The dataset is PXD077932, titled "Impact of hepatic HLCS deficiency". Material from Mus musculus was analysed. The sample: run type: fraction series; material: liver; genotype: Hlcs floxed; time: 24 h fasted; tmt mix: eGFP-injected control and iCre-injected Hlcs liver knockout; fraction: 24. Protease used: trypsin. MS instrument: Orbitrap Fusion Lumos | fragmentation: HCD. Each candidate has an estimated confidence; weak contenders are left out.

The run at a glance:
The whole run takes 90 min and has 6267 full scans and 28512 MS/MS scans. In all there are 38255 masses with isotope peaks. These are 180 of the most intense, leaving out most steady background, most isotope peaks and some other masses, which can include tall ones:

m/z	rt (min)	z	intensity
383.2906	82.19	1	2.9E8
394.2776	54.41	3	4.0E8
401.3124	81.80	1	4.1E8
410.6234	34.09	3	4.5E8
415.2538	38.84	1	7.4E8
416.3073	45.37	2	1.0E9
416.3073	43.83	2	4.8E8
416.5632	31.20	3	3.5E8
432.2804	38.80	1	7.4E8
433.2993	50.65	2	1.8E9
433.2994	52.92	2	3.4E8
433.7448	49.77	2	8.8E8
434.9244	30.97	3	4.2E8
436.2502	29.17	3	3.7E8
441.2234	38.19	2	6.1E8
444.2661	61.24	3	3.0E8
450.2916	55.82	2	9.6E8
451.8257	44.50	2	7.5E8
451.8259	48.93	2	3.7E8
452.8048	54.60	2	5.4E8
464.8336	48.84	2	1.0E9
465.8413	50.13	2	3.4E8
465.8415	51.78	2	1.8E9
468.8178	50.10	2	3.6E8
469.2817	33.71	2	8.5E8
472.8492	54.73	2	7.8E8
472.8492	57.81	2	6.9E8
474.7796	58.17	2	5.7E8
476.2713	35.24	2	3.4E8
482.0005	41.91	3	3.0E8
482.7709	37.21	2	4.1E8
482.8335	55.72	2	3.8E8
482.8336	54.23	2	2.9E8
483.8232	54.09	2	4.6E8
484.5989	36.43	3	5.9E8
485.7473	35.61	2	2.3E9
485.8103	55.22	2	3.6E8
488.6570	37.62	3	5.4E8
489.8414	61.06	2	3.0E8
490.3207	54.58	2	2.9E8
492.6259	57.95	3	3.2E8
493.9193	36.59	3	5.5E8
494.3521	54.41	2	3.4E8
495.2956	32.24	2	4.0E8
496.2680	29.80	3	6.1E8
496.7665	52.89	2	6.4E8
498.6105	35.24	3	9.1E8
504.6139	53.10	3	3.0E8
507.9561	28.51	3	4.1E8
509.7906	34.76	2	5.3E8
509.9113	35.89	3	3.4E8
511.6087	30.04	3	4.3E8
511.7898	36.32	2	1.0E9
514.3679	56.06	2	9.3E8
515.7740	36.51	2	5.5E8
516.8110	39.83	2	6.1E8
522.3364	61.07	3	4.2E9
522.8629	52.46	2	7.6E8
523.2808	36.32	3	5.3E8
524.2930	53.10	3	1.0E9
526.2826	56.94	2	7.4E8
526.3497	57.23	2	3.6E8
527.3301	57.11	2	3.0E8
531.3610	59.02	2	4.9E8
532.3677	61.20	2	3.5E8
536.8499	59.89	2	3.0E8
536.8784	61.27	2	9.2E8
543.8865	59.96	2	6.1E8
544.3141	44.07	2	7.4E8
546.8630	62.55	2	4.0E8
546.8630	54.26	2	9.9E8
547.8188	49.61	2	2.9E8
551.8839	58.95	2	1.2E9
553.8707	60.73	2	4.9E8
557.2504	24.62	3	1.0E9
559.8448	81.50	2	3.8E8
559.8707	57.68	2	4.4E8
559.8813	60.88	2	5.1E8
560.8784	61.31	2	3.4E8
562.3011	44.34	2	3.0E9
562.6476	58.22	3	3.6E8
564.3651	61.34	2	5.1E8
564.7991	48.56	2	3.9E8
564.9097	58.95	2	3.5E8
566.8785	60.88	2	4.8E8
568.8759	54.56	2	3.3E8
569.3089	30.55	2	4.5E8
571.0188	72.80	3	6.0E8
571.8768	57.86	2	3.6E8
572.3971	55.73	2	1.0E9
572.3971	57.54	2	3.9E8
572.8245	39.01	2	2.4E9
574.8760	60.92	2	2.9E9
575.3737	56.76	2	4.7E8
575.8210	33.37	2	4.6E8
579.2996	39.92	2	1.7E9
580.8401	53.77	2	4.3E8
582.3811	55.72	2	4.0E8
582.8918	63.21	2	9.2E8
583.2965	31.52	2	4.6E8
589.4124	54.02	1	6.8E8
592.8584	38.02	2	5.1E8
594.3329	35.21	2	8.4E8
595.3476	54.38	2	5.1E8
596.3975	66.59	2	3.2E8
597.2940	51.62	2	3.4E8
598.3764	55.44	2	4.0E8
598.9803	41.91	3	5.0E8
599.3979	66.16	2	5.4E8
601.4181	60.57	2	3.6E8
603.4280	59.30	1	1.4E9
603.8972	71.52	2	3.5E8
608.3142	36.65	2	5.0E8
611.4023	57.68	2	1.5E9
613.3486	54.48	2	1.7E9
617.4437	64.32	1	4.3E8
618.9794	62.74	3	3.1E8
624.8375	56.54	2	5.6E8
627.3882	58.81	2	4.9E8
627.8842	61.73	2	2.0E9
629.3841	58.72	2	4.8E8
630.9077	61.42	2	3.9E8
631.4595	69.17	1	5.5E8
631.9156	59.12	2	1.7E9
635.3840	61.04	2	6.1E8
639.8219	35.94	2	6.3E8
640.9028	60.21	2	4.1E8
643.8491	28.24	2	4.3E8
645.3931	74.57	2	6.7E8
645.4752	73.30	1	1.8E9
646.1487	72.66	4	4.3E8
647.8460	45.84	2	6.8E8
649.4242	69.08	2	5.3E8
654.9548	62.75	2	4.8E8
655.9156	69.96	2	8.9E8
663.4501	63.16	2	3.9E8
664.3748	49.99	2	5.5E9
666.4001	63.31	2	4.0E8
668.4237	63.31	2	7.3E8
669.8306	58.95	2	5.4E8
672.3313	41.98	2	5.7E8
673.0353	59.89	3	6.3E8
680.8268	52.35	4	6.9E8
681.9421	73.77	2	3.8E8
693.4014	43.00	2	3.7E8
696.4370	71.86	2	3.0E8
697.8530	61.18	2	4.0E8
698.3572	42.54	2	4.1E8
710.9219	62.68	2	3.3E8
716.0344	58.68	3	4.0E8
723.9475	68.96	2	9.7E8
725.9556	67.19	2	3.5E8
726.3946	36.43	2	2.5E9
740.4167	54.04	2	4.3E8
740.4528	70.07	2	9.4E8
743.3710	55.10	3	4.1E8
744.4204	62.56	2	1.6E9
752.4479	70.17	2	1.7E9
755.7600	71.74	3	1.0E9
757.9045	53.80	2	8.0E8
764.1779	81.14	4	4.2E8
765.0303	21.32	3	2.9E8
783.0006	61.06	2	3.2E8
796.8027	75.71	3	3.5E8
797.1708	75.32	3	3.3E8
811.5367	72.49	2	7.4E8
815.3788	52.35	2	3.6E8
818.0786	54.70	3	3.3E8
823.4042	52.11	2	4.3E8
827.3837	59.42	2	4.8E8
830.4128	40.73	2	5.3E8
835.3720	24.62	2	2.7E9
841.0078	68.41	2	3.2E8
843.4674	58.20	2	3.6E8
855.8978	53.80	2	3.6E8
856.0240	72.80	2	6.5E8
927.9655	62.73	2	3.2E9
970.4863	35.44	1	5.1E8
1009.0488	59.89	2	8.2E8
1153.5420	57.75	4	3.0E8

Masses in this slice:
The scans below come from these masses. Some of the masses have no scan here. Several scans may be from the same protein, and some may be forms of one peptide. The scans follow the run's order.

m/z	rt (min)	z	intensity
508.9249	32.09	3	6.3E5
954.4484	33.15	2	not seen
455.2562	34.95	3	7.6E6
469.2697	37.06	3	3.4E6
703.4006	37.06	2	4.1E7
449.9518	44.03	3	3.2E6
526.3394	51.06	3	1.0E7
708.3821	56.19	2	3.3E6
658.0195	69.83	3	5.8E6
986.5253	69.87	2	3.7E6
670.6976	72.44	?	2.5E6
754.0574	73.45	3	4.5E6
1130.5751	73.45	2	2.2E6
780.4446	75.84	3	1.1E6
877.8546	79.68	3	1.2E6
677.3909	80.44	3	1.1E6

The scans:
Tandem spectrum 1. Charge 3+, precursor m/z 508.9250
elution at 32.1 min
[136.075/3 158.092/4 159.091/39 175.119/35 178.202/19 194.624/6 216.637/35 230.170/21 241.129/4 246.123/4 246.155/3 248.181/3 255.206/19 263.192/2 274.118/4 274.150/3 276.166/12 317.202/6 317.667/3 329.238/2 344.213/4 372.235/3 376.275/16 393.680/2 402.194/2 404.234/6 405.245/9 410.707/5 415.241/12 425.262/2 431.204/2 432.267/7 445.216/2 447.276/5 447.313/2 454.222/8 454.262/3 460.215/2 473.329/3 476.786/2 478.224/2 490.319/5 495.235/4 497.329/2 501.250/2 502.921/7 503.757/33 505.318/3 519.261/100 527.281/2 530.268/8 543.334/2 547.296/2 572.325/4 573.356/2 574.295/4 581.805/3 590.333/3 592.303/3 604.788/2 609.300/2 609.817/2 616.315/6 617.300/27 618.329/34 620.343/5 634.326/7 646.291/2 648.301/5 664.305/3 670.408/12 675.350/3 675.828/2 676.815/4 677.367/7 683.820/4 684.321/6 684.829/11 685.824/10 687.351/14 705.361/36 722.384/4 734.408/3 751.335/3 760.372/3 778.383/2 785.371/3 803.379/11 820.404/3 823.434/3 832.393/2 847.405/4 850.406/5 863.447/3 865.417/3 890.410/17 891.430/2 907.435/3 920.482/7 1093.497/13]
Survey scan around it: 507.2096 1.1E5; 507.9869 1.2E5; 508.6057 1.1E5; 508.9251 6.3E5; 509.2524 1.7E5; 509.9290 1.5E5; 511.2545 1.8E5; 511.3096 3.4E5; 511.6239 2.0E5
Interpretation: (tmt)-SSDVSWSDTRR (99%)
Protein: Transcription elongation regulator 1 (Tcerg1, Q8CGF7)
Peak identities: 158.092 -> y1-17 | 159.091 -> imm(W) | 175.119 -> y1 | 216.637 -> y3(2+) | 230.170 -> cleaved tag | 246.123 -> int(SW-28) | 274.118 -> int(SW) | 274.150 -> y4(2+) | 317.202 -> b1 | 317.667 -> y5(2+) | 402.194 -> y6-17(2+) | 404.234 -> b2 | 410.707 -> y6(2+) | 415.241 -> y3-17 | 432.267 -> y3 | 445.216 -> y7-18(2+) | 454.222 -> y7(2+) | 460.215 -> int(SDTR) | 501.250 -> b3-18 | 502.921 -> precursor-18(3+) | 503.757 -> y8(2+) | 519.261 -> b3 | 530.268 -> y4-17 | 547.296 -> y4 | 590.333 -> a4 | 604.788 -> y10(2+) | 616.315 -> y5-18 | 617.300 -> y5-17 | 618.329 -> b4 | 634.326 -> y5 | 675.828 -> b10(2+) | 677.367 -> a5 | 687.351 -> b5-18 | 705.361 -> b5 | 803.379 -> y6-17 | 820.404 -> y6 | 890.410 -> y7-17 | 907.435 -> y7 | 1093.497 -> b8

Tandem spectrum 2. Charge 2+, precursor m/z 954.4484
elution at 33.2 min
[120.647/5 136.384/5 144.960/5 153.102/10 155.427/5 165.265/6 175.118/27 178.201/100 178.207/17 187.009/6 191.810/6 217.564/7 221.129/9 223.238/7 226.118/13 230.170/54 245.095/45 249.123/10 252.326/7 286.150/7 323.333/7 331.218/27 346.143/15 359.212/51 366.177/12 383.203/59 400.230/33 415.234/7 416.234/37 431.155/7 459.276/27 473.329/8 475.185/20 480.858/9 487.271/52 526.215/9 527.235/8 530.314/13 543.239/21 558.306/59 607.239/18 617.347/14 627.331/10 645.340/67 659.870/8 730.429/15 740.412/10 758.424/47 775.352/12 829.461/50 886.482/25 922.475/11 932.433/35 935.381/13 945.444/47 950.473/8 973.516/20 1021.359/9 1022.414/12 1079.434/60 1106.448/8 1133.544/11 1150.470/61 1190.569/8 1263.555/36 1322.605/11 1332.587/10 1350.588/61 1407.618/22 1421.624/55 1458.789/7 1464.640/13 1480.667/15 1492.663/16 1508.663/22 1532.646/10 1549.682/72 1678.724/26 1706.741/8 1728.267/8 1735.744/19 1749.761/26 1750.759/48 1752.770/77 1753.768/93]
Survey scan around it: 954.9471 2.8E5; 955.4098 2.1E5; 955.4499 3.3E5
Interpretation: (tmt)-EGAASLAGSC(cam)GC(cam)GTPQR (99%)
Protein: Formylglycine-generating enzyme (Sumf1, Q8R0F3)
Peak identities: 175.118 -> y1 | 226.118 -> int(PQ) | 230.170 -> cleaved tag | 286.150 -> y2-17 | 331.218 -> a1 | 359.212 -> b1 | 383.203 -> y3-17 | 400.230 -> y3 | 416.234 -> b2 | 459.276 -> a3 | 487.271 -> b3 | 530.314 -> a4 | 558.306 -> b4 | 617.347 -> a5 | 627.331 -> b5-18 | 645.340 -> b5 | 730.429 -> a6 | 740.412 -> b6-18 | 758.424 -> b6 | 775.352 -> y7 | 829.461 -> b7 | 886.482 -> b8 | 935.381 -> y8 | 945.444 -> precursor-18(2+) | 973.516 -> b9 | 1022.414 -> y9 | 1079.434 -> y10 | 1133.544 -> b10 | 1150.470 -> y11 | 1190.569 -> b11 | 1263.555 -> y12 | 1322.605 -> a12 | 1332.587 -> b12-18 | 1350.588 -> b12 | 1407.618 -> b13 | 1421.624 -> y14 | 1480.667 -> a14 | 1492.663 -> y15 | 1508.663 -> b14 | 1532.646 -> y16-17 | 1549.682 -> y16

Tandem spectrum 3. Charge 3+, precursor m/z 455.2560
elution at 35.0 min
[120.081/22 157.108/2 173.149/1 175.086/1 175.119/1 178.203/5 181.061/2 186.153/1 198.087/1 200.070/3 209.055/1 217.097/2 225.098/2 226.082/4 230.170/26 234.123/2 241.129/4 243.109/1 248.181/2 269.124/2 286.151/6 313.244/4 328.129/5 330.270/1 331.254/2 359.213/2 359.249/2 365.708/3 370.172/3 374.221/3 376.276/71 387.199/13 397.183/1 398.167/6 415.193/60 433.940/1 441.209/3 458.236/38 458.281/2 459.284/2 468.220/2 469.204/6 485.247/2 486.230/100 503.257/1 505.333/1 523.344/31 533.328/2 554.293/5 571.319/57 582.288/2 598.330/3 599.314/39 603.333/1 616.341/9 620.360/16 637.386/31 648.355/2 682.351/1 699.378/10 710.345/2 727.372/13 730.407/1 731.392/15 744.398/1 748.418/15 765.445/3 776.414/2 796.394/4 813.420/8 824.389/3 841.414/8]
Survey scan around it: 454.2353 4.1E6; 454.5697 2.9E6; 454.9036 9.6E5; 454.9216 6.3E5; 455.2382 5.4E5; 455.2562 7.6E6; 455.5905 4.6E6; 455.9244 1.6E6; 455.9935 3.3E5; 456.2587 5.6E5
Interpretation: REEAIQNFK(tmt) (99%)
Protein: Transcription elongation regulator 1 (Tcerg1, Q8CGF7)
Peak identities: 120.081 -> imm(F) | 230.170 -> cleaved tag | 243.109 -> int(QN) | 269.124 -> b2-17 | 286.151 -> b2 | 359.249 -> y1-17 | 376.276 -> y1 | 387.199 -> a3 | 397.183 -> b3-18 | 398.167 -> b3-17 | 415.193 -> b3 | 458.236 -> a4 | 468.220 -> b4-18 | 469.204 -> b4-17 | 486.230 -> b4 | 505.333 -> y2-18 | 523.344 -> y2 | 571.319 -> a5 | 582.288 -> b5-17 | 599.314 -> b5 | 620.360 -> y3-17 | 637.386 -> y3 | 699.378 -> a6 | 710.345 -> b6-17 | 727.372 -> b6 | 748.418 -> y4-17 | 765.445 -> y4 | 813.420 -> a7 | 824.389 -> b7-17 | 841.414 -> b7

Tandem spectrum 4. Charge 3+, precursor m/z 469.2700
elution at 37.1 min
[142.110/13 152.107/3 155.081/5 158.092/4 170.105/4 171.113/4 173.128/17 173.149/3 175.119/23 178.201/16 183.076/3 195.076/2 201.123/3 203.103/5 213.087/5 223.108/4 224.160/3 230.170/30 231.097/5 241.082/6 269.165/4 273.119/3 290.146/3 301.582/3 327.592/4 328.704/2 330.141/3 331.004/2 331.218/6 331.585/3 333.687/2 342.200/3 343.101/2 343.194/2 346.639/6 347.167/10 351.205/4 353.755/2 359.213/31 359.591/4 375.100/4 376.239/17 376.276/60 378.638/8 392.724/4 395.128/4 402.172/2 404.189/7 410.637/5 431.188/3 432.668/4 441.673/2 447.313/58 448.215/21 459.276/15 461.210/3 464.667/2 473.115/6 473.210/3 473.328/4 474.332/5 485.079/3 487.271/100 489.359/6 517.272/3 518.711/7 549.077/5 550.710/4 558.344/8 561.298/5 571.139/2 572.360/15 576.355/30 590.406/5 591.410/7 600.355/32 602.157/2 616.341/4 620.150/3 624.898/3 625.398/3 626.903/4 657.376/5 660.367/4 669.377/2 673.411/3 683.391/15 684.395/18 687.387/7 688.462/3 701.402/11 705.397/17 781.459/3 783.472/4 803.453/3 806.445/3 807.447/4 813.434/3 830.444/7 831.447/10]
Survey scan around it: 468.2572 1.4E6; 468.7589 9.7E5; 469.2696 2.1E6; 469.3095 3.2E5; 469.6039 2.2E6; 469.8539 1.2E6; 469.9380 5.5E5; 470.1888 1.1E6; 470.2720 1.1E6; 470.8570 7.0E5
Interpretation: (tmt)-EQLTEEAK(tmt) (99%)
Protein: DnaJ homolog subfamily B member 11 (Dnajb11, Q99KV1)
Peak identities: 203.103 -> int(TE-28) | 213.087 -> int(TE-18) | 224.160 -> y2(2+) | 230.170 -> cleaved tag | 231.097 -> int(TE) | 331.218 -> a1 | 359.213 -> b1 | 376.276 -> y1 | 447.313 -> y2 | 459.276 -> a2 | 487.271 -> b2 | 558.344 -> y3-18 | 572.360 -> a3 | 576.355 -> y3 | 600.355 -> b3 | 673.411 -> a4 | 683.391 -> b4-18 | 687.387 -> y4-18 | 701.402 -> b4 | 705.397 -> y4 | 806.445 -> y5 | 830.444 -> b5

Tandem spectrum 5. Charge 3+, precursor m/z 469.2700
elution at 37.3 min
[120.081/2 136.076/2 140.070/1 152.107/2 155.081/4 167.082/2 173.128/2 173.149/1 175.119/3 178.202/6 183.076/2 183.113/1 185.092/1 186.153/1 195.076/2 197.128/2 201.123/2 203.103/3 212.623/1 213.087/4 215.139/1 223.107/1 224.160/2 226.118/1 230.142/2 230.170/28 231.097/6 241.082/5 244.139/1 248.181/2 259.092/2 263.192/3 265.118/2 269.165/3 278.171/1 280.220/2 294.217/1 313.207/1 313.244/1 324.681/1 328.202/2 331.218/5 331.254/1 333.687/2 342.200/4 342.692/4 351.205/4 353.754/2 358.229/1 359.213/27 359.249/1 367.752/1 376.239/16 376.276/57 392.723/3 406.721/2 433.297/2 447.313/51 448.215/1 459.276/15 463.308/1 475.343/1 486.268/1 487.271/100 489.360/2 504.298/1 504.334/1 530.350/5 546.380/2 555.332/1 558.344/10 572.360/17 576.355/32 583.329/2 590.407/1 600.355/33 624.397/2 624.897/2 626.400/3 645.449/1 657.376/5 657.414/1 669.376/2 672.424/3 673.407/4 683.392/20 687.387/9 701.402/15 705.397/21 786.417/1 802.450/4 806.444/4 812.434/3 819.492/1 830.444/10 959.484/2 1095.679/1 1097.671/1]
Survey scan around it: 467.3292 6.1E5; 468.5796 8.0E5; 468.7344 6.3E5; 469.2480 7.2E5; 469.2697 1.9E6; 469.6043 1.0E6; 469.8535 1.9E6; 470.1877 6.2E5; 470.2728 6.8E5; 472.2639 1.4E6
The same precursor as scan 4 and at about the same time. Recurring here: that scan's b4, b5, y1, y2, y2(2+), y3, y4 and y5.
Interpretation: (tmt)-EQLTEEAK(tmt) (99%)
Protein: DnaJ homolog subfamily B member 11 (Dnajb11, Q99KV1)
Peak identities: 197.128 -> int(LT-18) | 203.103 -> int(TE-28) | 213.087 -> int(TE-18) | 215.139 -> int(LT) | 224.160 -> y2(2+) | 230.170 -> cleaved tag | 231.097 -> int(TE) | 241.082 -> int(EE-18) | 259.092 -> int(EE) | 331.218 -> a1 | 359.213 -> b1 | 359.249 -> y1-17 | 376.276 -> y1 | 447.313 -> y2 | 459.276 -> a2 | 487.271 -> b2 | 558.344 -> y3-18 | 572.360 -> a3 | 576.355 -> y3 | 583.329 -> b3-17 | 600.355 -> b3 | 673.407 -> a4 | 683.392 -> b4-18 | 687.387 -> y4-18 | 701.402 -> b4 | 705.397 -> y4 | 802.450 -> a5 | 806.444 -> y5 | 812.434 -> b5-18 | 830.444 -> b5 | 959.484 -> b6

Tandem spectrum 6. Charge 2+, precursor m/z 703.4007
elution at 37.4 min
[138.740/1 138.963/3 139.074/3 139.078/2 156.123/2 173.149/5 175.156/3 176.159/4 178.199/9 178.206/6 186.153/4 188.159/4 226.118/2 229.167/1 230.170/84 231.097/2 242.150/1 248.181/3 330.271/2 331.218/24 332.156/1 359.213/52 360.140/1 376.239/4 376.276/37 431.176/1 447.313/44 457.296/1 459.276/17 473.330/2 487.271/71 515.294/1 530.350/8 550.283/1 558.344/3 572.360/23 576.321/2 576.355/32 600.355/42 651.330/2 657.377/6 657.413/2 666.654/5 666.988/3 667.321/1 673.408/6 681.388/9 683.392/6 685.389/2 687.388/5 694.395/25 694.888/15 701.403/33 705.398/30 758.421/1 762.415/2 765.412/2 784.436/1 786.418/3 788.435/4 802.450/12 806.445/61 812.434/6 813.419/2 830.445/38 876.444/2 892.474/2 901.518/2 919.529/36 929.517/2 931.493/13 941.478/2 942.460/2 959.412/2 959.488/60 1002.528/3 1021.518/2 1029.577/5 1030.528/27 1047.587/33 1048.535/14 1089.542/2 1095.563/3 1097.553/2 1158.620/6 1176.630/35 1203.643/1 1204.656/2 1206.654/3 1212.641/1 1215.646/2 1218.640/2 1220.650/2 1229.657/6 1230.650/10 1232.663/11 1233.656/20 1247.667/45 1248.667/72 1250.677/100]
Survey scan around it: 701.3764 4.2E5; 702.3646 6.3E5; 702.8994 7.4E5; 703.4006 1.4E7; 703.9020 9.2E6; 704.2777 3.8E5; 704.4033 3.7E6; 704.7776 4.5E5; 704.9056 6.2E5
The same neutral mass as scan 4, in a different charge state and at about the same time. Recurring here: scan 4's b3, b4, b5, y1, y2, y3, y4 and y5.
Interpretation: (tmt)-EQLTEEAK(tmt) (99%)
Protein: DnaJ homolog subfamily B member 11 (Dnajb11, Q99KV1)
Peak identities: 230.170 -> cleaved tag | 231.097 -> int(TE) | 242.150 -> int(QL) | 331.218 -> a1 | 359.213 -> b1 | 360.140 -> int(TEE) | 376.276 -> y1 | 431.176 -> int(TEEA) | 447.313 -> y2 | 459.276 -> a2 | 487.271 -> b2 | 515.294 -> y7-18(2+) | 558.344 -> y3-18 | 572.360 -> a3 | 576.355 -> y3 | 600.355 -> b3 | 673.408 -> a4 | 683.392 -> b4-18 | 687.388 -> y4-18 | 694.395 -> precursor-18(2+) | 694.888 -> precursor-17(2+) | 701.403 -> b4 | 705.398 -> y4 | 788.435 -> y5-18 | 802.450 -> a5 | 806.445 -> y5 | 812.434 -> b5-18 | 813.419 -> b5-17 | 830.445 -> b5 | 901.518 -> y6-18 | 919.529 -> y6 | 931.493 -> a6 | 941.478 -> b6-18 | 942.460 -> b6-17 | 959.488 -> b6 | 1002.528 -> a7 | 1029.577 -> y7-18 | 1030.528 -> b7 | 1047.587 -> y7

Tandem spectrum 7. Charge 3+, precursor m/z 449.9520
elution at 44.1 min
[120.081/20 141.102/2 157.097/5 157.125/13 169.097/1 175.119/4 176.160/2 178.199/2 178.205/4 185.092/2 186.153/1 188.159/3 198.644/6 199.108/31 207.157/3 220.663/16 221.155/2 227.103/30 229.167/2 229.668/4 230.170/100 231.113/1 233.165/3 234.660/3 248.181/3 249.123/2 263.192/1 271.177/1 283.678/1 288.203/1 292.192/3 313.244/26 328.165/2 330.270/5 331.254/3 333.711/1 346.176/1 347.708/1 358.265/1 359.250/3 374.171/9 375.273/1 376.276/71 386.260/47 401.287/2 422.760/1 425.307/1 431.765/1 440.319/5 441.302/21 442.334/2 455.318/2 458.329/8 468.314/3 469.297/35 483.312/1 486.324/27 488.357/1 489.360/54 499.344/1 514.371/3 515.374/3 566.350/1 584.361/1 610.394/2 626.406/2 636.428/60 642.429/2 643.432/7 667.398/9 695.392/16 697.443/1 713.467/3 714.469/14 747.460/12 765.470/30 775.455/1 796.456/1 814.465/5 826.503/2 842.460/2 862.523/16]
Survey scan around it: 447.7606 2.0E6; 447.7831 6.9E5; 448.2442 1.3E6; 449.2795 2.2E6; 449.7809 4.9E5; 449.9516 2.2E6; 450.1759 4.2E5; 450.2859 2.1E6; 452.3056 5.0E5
Interpretation: QK(tmt)PEFLK(tmt) (99%)
Protein: Glutathione S-transferase Mu 1 (Gstm1, P10649) (or a close relative)
Peak identities: 120.081 -> imm(F) | 199.108 -> int(PE-28) | 227.103 -> int(PE) | 230.170 -> cleaved tag | 234.660 -> b2-18(2+) | 283.678 -> b3-17(2+) | 292.192 -> b3(2+) | 347.708 -> b4-18(2+) | 358.265 -> y1-18 | 359.250 -> y1-17 | 374.171 -> int(PEF) | 376.276 -> y1 | 422.760 -> y5-18(2+) | 431.765 -> y5(2+) | 455.318 -> int(K(tmt)P) | 458.329 -> a2 | 468.314 -> b2-18 | 469.297 -> b2-17 | 486.324 -> b2 | 489.360 -> y2 | 566.350 -> b3-17 | 584.361 -> int(K(tmt)PE) | 610.394 -> y6(2+) | 636.428 -> y3 | 695.392 -> b4-17 | 747.460 -> y4-18 | 765.470 -> y4 | 842.460 -> b5-17 | 862.523 -> y5

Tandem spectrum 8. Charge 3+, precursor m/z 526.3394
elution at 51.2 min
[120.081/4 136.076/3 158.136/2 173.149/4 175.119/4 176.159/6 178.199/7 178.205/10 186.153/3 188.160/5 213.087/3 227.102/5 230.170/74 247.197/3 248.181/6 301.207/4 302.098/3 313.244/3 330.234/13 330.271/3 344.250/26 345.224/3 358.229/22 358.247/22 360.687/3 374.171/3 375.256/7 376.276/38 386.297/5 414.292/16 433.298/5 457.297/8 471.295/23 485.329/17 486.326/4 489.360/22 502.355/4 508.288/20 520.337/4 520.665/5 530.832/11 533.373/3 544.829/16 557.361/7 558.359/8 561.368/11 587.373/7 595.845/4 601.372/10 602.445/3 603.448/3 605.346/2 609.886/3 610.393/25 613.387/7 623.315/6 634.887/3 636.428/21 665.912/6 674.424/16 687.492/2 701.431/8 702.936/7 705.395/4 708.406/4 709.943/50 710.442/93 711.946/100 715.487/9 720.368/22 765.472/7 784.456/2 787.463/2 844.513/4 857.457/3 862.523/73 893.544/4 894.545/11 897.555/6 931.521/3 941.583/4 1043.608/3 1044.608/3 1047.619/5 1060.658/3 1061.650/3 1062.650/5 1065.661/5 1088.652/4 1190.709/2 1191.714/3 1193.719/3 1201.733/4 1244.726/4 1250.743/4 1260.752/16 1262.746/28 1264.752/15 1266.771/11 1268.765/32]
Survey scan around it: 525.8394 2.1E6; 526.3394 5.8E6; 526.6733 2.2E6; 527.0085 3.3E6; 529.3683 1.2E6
Against scan 7, this peptide measures about 229.16 Da heavier. Shared peaks include that scan's y1, y2, y3, y4, y5 and y6(2+). Shifted by that mass: scan 7's b2 to 715.487.
Interpretation: (tmt)-QK(tmt)PEFLK(tmt) (99%)
Protein: Glutathione S-transferase Mu 1 (Gstm1, P10649) (or a close relative)
Peak identities: 120.081 -> imm(F) | 230.170 -> cleaved tag | 330.234 -> a1 | 358.229 -> b1 | 358.247 -> b2(2+) | 374.171 -> int(PEF) | 376.276 -> y1 | 471.295 -> b4(2+) | 489.360 -> y2 | 520.337 -> precursor-18(3+) | 520.665 -> precursor-17(3+) | 544.829 -> b5(2+) | 601.372 -> b6(2+) | 610.393 -> y6(2+) | 636.428 -> y3 | 687.492 -> a2 | 715.487 -> b2 | 765.472 -> y4 | 844.513 -> y5-18 | 862.523 -> y5 | 941.583 -> b4 | 1060.658 -> a5 | 1088.652 -> b5 | 1201.733 -> b6

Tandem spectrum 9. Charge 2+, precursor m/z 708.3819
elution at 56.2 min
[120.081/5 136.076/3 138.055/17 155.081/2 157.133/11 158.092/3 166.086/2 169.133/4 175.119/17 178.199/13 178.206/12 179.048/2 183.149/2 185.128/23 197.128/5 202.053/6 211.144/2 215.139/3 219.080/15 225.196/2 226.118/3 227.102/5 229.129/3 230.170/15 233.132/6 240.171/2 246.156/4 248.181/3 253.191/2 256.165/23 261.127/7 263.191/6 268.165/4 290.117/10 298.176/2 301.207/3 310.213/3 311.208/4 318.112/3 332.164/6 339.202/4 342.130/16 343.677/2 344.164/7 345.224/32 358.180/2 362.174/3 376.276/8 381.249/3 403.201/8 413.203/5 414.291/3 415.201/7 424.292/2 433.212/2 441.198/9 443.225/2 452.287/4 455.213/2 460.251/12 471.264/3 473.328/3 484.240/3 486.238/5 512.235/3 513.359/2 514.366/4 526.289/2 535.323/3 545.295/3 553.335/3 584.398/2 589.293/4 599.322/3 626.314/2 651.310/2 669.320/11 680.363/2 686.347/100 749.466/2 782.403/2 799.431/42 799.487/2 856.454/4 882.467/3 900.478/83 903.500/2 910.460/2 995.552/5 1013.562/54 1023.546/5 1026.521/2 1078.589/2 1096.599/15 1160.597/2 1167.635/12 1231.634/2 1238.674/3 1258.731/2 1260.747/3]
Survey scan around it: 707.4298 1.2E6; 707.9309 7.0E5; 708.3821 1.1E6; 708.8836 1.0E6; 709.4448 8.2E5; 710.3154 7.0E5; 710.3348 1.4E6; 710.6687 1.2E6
Interpretation: LAAM(ox)LTLPEDVAR (99%)
Protein: [Pyruvate dehydrogenase [acetyl-transferring]]-phosphatase 2, mitochondrial (Pdp2, Q504M2)
Peak identities: 157.133 -> a2 | 158.092 -> y1-17 | 175.119 -> y1 | 183.149 -> int(LP-28) | 185.128 -> b2 | 197.128 -> int(LT-18) | 211.144 -> int(LP) | 215.139 -> int(LT) | 219.080 -> int(AM(ox)) | 227.102 -> int(PE) | 229.129 -> y2-17 | 233.132 -> int(M(ox)L-28) | 246.156 -> y2 | 256.165 -> b3 | 261.127 -> int(M(ox)L) | 290.117 -> int(AAM(ox)) | 332.164 -> int(AM(ox)L) | 339.202 -> b4-64 | 342.130 -> int(PED) | 343.677 -> y6(2+) | 344.164 -> int(M(ox)LT-18) | 345.224 -> y3 | 362.174 -> int(M(ox)LT) | 403.201 -> b4 | 433.212 -> int(AM(ox)LT) | 441.198 -> int(PEDV) | 443.225 -> y4-17 | 452.287 -> b5-64 | 455.213 -> int(LPED) | 460.251 -> y4 | 512.235 -> int(PEDVA) | 553.335 -> b6-64 | 589.293 -> y5 | 599.322 -> b6-18 | 669.320 -> y6-17 | 686.347 -> y6 | 782.403 -> y7-17 | 799.431 -> y7 | 882.467 -> y8-18 | 900.478 -> y8 | 995.552 -> y9-18 | 1013.562 -> y9 | 1096.599 -> y10-64 | 1160.597 -> y10 | 1167.635 -> y11-64 | 1231.634 -> y11 | 1238.674 -> y12-64

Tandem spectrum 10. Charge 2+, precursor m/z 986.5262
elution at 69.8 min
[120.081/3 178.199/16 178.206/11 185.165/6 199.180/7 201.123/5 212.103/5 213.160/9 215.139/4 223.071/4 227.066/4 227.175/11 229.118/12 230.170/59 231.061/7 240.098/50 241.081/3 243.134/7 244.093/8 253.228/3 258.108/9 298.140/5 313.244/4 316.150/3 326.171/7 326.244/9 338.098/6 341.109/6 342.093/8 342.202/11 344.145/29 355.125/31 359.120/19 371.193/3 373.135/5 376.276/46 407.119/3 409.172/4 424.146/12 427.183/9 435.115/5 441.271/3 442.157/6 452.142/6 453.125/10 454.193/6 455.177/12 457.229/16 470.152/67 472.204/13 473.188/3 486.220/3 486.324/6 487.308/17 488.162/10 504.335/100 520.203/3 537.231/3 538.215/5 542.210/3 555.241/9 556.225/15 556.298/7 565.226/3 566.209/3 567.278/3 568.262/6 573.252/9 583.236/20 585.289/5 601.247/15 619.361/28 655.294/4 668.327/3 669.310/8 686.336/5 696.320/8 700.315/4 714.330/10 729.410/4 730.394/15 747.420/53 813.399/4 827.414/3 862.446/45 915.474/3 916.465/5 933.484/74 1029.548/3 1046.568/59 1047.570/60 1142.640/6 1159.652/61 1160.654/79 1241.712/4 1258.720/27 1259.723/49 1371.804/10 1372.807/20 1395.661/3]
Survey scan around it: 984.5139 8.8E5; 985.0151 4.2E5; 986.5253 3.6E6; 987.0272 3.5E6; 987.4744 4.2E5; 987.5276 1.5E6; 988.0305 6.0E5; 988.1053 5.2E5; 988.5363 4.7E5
Interpretation: EQDDLLVLLADQDQK(tmt) (99%)
Protein: General vesicular transport factor p115 (Uso1, Q9Z1Z0)
Peak identities: 185.165 -> int(LV-28) | 199.180 -> int(LL-28) | 201.123 -> int(DL-28) | 213.160 -> int(LV) | 227.175 -> int(LL) | 229.118 -> int(DL) | 230.170 -> cleaved tag | 231.061 -> int(DD) | 240.098 -> b2-18 | 241.081 -> b2-17 | 244.093 -> int(QD) | 258.108 -> b2 | 326.244 -> int(LLV) | 342.202 -> int(DLL) | 344.145 -> int(DDL) | 355.125 -> b3-18 | 359.120 -> int(QDD) | 373.135 -> b3 | 376.276 -> y1 | 441.271 -> int(DLLV) | 457.229 -> int(DDLL) | 470.152 -> b4-18 | 472.204 -> int(QDDL) | 486.324 -> y2-18 | 487.308 -> y2-17 | 488.162 -> b4 | 504.335 -> y2 | 573.252 -> a5 | 583.236 -> b5-18 | 601.247 -> b5 | 619.361 -> y3 | 686.336 -> a6 | 696.320 -> b6-18 | 714.330 -> b6 | 729.410 -> y4-18 | 730.394 -> y4-17 | 747.420 -> y4 | 813.399 -> b7 | 862.446 -> y5 | 915.474 -> y6-18 | 916.465 -> y6-17 | 933.484 -> y6 | 1029.548 -> y7-17 | 1046.568 -> y7 | 1047.570 -> y7 M+1 | 1159.652 -> y8 | 1160.654 -> y8 M+1 | 1258.720 -> y9 | 1371.804 -> y10

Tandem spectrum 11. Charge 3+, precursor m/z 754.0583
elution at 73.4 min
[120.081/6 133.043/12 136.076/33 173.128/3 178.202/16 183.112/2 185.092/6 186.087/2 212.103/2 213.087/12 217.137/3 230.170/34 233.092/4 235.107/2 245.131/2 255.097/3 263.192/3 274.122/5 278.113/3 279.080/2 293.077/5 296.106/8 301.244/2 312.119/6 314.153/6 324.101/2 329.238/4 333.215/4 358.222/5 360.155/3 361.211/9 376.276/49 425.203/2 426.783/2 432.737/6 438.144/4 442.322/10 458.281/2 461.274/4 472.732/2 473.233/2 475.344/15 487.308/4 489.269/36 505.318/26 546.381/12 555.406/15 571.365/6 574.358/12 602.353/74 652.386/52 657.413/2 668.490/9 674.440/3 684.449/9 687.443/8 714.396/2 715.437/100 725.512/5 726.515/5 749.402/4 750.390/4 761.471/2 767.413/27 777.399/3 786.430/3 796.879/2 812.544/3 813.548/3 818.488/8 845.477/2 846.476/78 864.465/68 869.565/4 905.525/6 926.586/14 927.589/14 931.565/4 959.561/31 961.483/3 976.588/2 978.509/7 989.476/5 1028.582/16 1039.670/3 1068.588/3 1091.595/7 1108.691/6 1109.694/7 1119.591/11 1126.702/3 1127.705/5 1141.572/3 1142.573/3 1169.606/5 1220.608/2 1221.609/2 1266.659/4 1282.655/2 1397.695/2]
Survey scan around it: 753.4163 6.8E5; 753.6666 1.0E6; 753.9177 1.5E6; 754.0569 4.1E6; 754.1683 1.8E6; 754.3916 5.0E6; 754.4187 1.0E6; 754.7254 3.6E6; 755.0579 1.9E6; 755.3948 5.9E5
Interpretation: (tmt)-MQLIMLC(cam)YNPDFEK(tmt) (99%)
Protein: Glutathione S-transferase Mu 1 (Gstm1, P10649)
Peak identities: 120.081 -> imm(F) | 133.043 -> imm(C(cam)) | 136.076 -> imm(Y) | 185.092 -> int(PD-28) | 212.103 -> int(NP) | 213.087 -> int(PD) | 217.137 -> int(IM-28) | 230.170 -> cleaved tag | 245.131 -> int(IM) | 274.122 -> int(LC(cam)) | 278.113 -> int(YN) | 296.106 -> int(C(cam)Y-28) | 324.101 -> int(C(cam)Y) | 333.215 -> a1 | 360.155 -> int(PDF) | 361.211 -> b1 | 376.276 -> y1 | 432.737 -> y5(2+) | 438.144 -> int(C(cam)YN) | 461.274 -> a2 | 487.308 -> y2-18 | 489.269 -> b2 | 505.318 -> y2 | 574.358 -> a3 | 602.353 -> b3 | 652.386 -> y3 | 687.443 -> a4 | 715.437 -> b4 | 749.402 -> y4-18 | 750.390 -> y4-17 | 767.413 -> y4 | 846.476 -> b5 | 864.465 -> y5 | 931.565 -> a6 | 959.561 -> b6 | 961.483 -> y6-17 | 978.509 -> y6 | 1091.595 -> a7 | 1119.591 -> b7 | 1141.572 -> y7 | 1142.573 -> y7 M+1 | 1282.655 -> b8
Likely interfering peptide: (tmt)-VLILGSGGLSIGQAGEFDYSGSQAVK(tmt) [z=4] - 442.322 -> b2 | 475.344 -> y2 | 546.381 -> y3 | 555.406 -> b3 | 668.490 -> b4 | 674.440 -> y4 | 725.512 -> b5 | 761.471 -> y5 | 812.544 -> b6 | 818.488 -> y6 | 869.565 -> b7 | 905.525 -> y7 | 926.586 -> b8 | 1039.670 -> b9 | 1068.588 -> y8 | 1126.702 -> b10

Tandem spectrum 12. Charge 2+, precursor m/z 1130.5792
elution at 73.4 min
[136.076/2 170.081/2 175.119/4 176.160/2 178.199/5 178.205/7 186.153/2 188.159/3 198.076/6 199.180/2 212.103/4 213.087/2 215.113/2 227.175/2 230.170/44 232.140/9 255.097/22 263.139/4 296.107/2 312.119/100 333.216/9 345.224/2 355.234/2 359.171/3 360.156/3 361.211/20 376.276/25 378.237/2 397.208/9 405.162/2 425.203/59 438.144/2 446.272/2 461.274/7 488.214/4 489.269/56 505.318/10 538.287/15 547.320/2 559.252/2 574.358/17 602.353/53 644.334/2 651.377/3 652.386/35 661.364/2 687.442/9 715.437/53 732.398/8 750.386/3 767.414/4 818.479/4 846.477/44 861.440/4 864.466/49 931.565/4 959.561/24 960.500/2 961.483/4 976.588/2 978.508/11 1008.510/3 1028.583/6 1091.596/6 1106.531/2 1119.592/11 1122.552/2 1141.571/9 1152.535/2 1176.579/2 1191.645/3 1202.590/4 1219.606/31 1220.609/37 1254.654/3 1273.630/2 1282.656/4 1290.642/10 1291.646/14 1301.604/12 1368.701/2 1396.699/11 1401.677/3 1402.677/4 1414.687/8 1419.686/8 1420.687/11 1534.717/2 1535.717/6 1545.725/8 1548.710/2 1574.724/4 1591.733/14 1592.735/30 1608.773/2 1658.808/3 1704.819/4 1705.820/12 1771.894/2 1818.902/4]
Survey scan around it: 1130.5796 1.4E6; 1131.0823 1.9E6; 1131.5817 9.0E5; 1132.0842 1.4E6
The same neutral mass as scan 11, in a different charge state and at about the same time. Shared peaks include that scan's b8, y1, y2, y3, y4, y5, y6 and y7.
Interpretation: (tmt)-MQLIMLC(cam)YNPDFEK(tmt) (99%)
Protein: Glutathione S-transferase Mu 1 (Gstm1, P10649)
Peak identities: 136.076 -> imm(Y) | 199.180 -> int(LI-28) | 212.103 -> int(NP) | 213.087 -> int(PD) | 227.175 -> int(LI) | 230.170 -> cleaved tag | 333.216 -> a1 | 355.234 -> int(QLI) | 360.156 -> int(PDF) | 361.211 -> b1 | 376.276 -> y1 | 405.162 -> int(MLC(cam)) | 438.144 -> int(C(cam)YN) | 461.274 -> a2 | 489.269 -> b2 | 505.318 -> y2 | 574.358 -> a3 | 602.353 -> b3 | 652.386 -> y3 | 687.442 -> a4 | 715.437 -> b4 | 750.386 -> y4-17 | 767.414 -> y4 | 818.479 -> a5 | 846.477 -> b5 | 864.466 -> y5 | 931.565 -> a6 | 959.561 -> b6 | 960.500 -> y6-18 | 961.483 -> y6-17 | 978.508 -> y6 | 1091.596 -> a7 | 1119.592 -> b7 | 1141.571 -> y7 | 1254.654 -> a8 | 1282.656 -> b8 | 1301.604 -> y8 | 1368.701 -> a9 | 1396.699 -> b9 | 1414.687 -> y9 | 1545.725 -> y10 | 1608.773 -> b11 | 1658.808 -> y11 | 1771.894 -> y12

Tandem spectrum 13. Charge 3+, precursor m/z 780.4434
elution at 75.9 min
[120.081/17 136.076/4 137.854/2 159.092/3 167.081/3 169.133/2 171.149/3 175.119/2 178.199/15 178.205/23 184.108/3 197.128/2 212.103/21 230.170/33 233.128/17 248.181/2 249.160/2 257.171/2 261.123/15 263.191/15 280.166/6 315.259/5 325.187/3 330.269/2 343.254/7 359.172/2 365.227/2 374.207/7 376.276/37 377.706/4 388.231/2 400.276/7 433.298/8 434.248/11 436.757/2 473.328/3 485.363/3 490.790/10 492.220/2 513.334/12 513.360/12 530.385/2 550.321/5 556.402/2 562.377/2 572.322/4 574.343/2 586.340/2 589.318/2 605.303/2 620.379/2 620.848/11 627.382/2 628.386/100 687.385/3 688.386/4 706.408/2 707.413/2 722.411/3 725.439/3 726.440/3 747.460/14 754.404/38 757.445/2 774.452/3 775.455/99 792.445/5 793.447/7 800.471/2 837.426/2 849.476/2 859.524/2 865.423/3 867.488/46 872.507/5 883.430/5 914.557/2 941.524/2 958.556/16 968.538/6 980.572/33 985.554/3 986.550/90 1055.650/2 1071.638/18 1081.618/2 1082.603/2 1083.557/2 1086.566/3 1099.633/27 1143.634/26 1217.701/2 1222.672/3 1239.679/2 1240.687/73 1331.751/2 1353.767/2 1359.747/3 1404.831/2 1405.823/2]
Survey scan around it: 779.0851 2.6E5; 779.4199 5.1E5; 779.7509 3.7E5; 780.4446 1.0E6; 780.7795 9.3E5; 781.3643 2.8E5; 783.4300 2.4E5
Interpretation: (tmt)-LGLDFPNLPYLID(-h2o)GSHK(tmt) (80%); (tmt)-LGLDFPNLPYLIDGS(-h2o)HK(tmt) (10%)
These differ only in where the modification sits.
Protein: Glutathione S-transferase Mu 1 (Gstm1, P10649) (or a close relative)
Peak identities (best match): 120.081 -> imm(F) | 136.076 -> imm(Y) | 184.108 -> int(PN-28) | 212.103 -> int(PN) | 230.170 -> cleaved tag | 233.128 -> int(PY-28) | 257.171 -> y2(2+) | 261.123 -> int(PY) | 315.259 -> a1 | 325.187 -> int(PNL) | 343.254 -> b1 | 359.172 -> int(FPN) | 374.207 -> int(LPY) | 376.276 -> y1 | 377.706 -> y5(2+) | 400.276 -> b2 | 434.248 -> y6(2+) | 485.363 -> a3 | 490.790 -> y7(2+) | 513.334 -> y2 | 513.360 -> b3 | 572.322 -> y8(2+) | 620.848 -> y9(2+) | 628.386 -> b4 | 747.460 -> a5 | 754.404 -> y5 | 757.445 -> b5-18 | 775.455 -> b5 | 849.476 -> y6-18 | 867.488 -> y6 | 872.507 -> b6 | 958.556 -> a7 | 968.538 -> b7-18 | 980.572 -> y7 | 986.550 -> b7 | 1071.638 -> a8 | 1081.618 -> b8-18 | 1082.603 -> b8-17 | 1099.633 -> b8 | 1143.634 -> y8 | 1222.672 -> y9-18 | 1240.687 -> y9 | 1331.751 -> a10 | 1353.767 -> y10 | 1359.747 -> b10

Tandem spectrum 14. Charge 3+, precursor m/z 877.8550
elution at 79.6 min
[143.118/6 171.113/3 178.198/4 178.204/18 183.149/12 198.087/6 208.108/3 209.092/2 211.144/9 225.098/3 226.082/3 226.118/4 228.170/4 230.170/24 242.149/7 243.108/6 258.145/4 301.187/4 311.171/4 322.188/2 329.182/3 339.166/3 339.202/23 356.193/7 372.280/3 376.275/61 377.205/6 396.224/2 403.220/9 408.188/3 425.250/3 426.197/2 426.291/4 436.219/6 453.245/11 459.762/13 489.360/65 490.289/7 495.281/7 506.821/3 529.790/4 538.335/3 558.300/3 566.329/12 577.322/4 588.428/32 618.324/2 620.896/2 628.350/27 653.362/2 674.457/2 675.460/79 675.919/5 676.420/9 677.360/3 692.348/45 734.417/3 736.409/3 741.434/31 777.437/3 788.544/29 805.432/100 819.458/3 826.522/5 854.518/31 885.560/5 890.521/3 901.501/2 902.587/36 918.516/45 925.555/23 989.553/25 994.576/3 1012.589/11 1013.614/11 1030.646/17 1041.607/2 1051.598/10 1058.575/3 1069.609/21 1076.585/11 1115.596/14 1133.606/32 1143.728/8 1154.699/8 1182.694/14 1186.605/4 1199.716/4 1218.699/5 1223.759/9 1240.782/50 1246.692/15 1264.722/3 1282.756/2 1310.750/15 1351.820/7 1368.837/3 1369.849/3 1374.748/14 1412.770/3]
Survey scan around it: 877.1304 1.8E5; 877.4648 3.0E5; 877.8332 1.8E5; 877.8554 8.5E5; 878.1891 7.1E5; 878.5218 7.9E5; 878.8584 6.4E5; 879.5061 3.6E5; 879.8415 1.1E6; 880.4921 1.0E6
Interpretation: not identified

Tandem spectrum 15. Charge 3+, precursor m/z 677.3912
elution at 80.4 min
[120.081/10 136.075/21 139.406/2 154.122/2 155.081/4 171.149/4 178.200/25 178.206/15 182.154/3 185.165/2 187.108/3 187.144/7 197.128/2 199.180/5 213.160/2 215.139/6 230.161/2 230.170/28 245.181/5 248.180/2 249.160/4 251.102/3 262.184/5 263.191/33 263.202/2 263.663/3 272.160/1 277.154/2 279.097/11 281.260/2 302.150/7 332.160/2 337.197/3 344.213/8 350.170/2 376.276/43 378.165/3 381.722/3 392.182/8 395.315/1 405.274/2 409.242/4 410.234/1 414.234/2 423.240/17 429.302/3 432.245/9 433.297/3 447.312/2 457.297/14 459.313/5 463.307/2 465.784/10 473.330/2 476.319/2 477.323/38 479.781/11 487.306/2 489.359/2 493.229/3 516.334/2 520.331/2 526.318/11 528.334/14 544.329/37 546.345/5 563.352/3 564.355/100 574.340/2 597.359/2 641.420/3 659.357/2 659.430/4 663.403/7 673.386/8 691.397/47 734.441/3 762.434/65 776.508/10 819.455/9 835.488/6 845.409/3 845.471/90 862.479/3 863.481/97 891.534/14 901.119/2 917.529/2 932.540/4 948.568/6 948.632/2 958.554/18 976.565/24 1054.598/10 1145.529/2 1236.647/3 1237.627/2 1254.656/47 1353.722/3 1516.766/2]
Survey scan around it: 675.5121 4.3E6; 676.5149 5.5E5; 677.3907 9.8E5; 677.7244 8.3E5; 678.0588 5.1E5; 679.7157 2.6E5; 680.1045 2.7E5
Interpretation: (tmt)-NLSFATIYDVLSTK(tmt) (99%)
Protein: Acid ceramidase (Asah1, Q9WV54)
Peak identities: 120.081 -> imm(F) | 136.075 -> imm(Y) | 185.165 -> int(VL-28) | 187.144 -> int(TI-28) | 197.128 -> int(TI-18) | 213.160 -> int(VL) | 215.139 -> int(TI) | 230.161 -> y2-18(2+) | 230.170 -> cleaved tag | 249.160 -> int(IY-28) | 251.102 -> int(YD-28) | 277.154 -> int(IY) | 279.097 -> int(YD) | 344.213 -> b1 | 376.276 -> y1 | 378.165 -> int(YDV) | 392.182 -> int(IYD) | 429.302 -> a2 | 457.297 -> b2 | 459.313 -> y2-18 | 477.323 -> y2 | 493.229 -> int(TIYD) | 516.334 -> a3 | 526.318 -> b3-18 | 544.329 -> b3 | 546.345 -> y3-18 | 564.355 -> y3 | 659.430 -> y4-18 | 663.403 -> a4 | 673.386 -> b4-18 | 691.397 -> b4 | 734.441 -> a5 | 762.434 -> b5 | 776.508 -> y5 | 835.488 -> a6 | 845.471 -> b6-18 | 863.481 -> b6 | 891.534 -> y6 | 948.568 -> a7 | 958.554 -> b7-18 | 976.565 -> b7 | 1054.598 -> y7 | 1236.647 -> b9-18 | 1237.627 -> b9-17 | 1254.656 -> b9 | 1353.722 -> b10

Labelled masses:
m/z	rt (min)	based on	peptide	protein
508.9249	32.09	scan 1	(tmt)-SSDVSWSDTRR	Tcerg1
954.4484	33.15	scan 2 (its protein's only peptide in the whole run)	(tmt)-EGAASLAGSC(cam)GC(cam)GTPQR	Sumf1 (rests on one peptide)
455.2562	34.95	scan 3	REEAIQNFK(tmt)	Tcerg1
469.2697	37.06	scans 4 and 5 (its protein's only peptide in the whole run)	(tmt)-EQLTEEAK(tmt)	Dnajb11 (rests on one peptide)
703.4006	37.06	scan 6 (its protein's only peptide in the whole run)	(tmt)-EQLTEEAK(tmt)	Dnajb11 (rests on one peptide)
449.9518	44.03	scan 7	QK(tmt)PEFLK(tmt)	Gstm1 (or a close relative)
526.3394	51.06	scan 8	(tmt)-QK(tmt)PEFLK(tmt)	Gstm1 (or a close relative)
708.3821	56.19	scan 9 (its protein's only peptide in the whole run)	LAAM(ox)LTLPEDVAR	Pdp2 (rests on one peptide)
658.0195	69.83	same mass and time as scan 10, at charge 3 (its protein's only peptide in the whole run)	EQDDLLVLLADQDQK(tmt)	Uso1 (rests on one peptide)
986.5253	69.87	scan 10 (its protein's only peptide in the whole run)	EQDDLLVLLADQDQK(tmt)	Uso1 (rests on one peptide)
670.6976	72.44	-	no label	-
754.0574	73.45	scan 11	(tmt)-MQLIMLC(cam)YNPDFEK(tmt)	Gstm1
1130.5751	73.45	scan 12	(tmt)-MQLIMLC(cam)YNPDFEK(tmt)	Gstm1
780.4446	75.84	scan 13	(tmt)-LGLDFPNLPYLID(-h2o)GSHK(tmt) (site uncertain)	Gstm1 (or a close relative)
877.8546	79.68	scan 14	no label	-
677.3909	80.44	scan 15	(tmt)-NLSFATIYDVLSTK(tmt)	Asah1

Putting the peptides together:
- Scans 1 and 3: 2 peptides of Transcription elongation regulator 1 (Tcerg1, Q8CGF7). These scans cover residues 898-906 and 915-925 of its 1100 residues.
- Scans 7, 8, 11, 12 and 13: 3 peptides of Glutathione S-transferase Mu 1 (Gstm1, P10649). These scans cover residues 53-69 and 109-129 of its 218 residues. 2 of the peptides could also come from a close relative.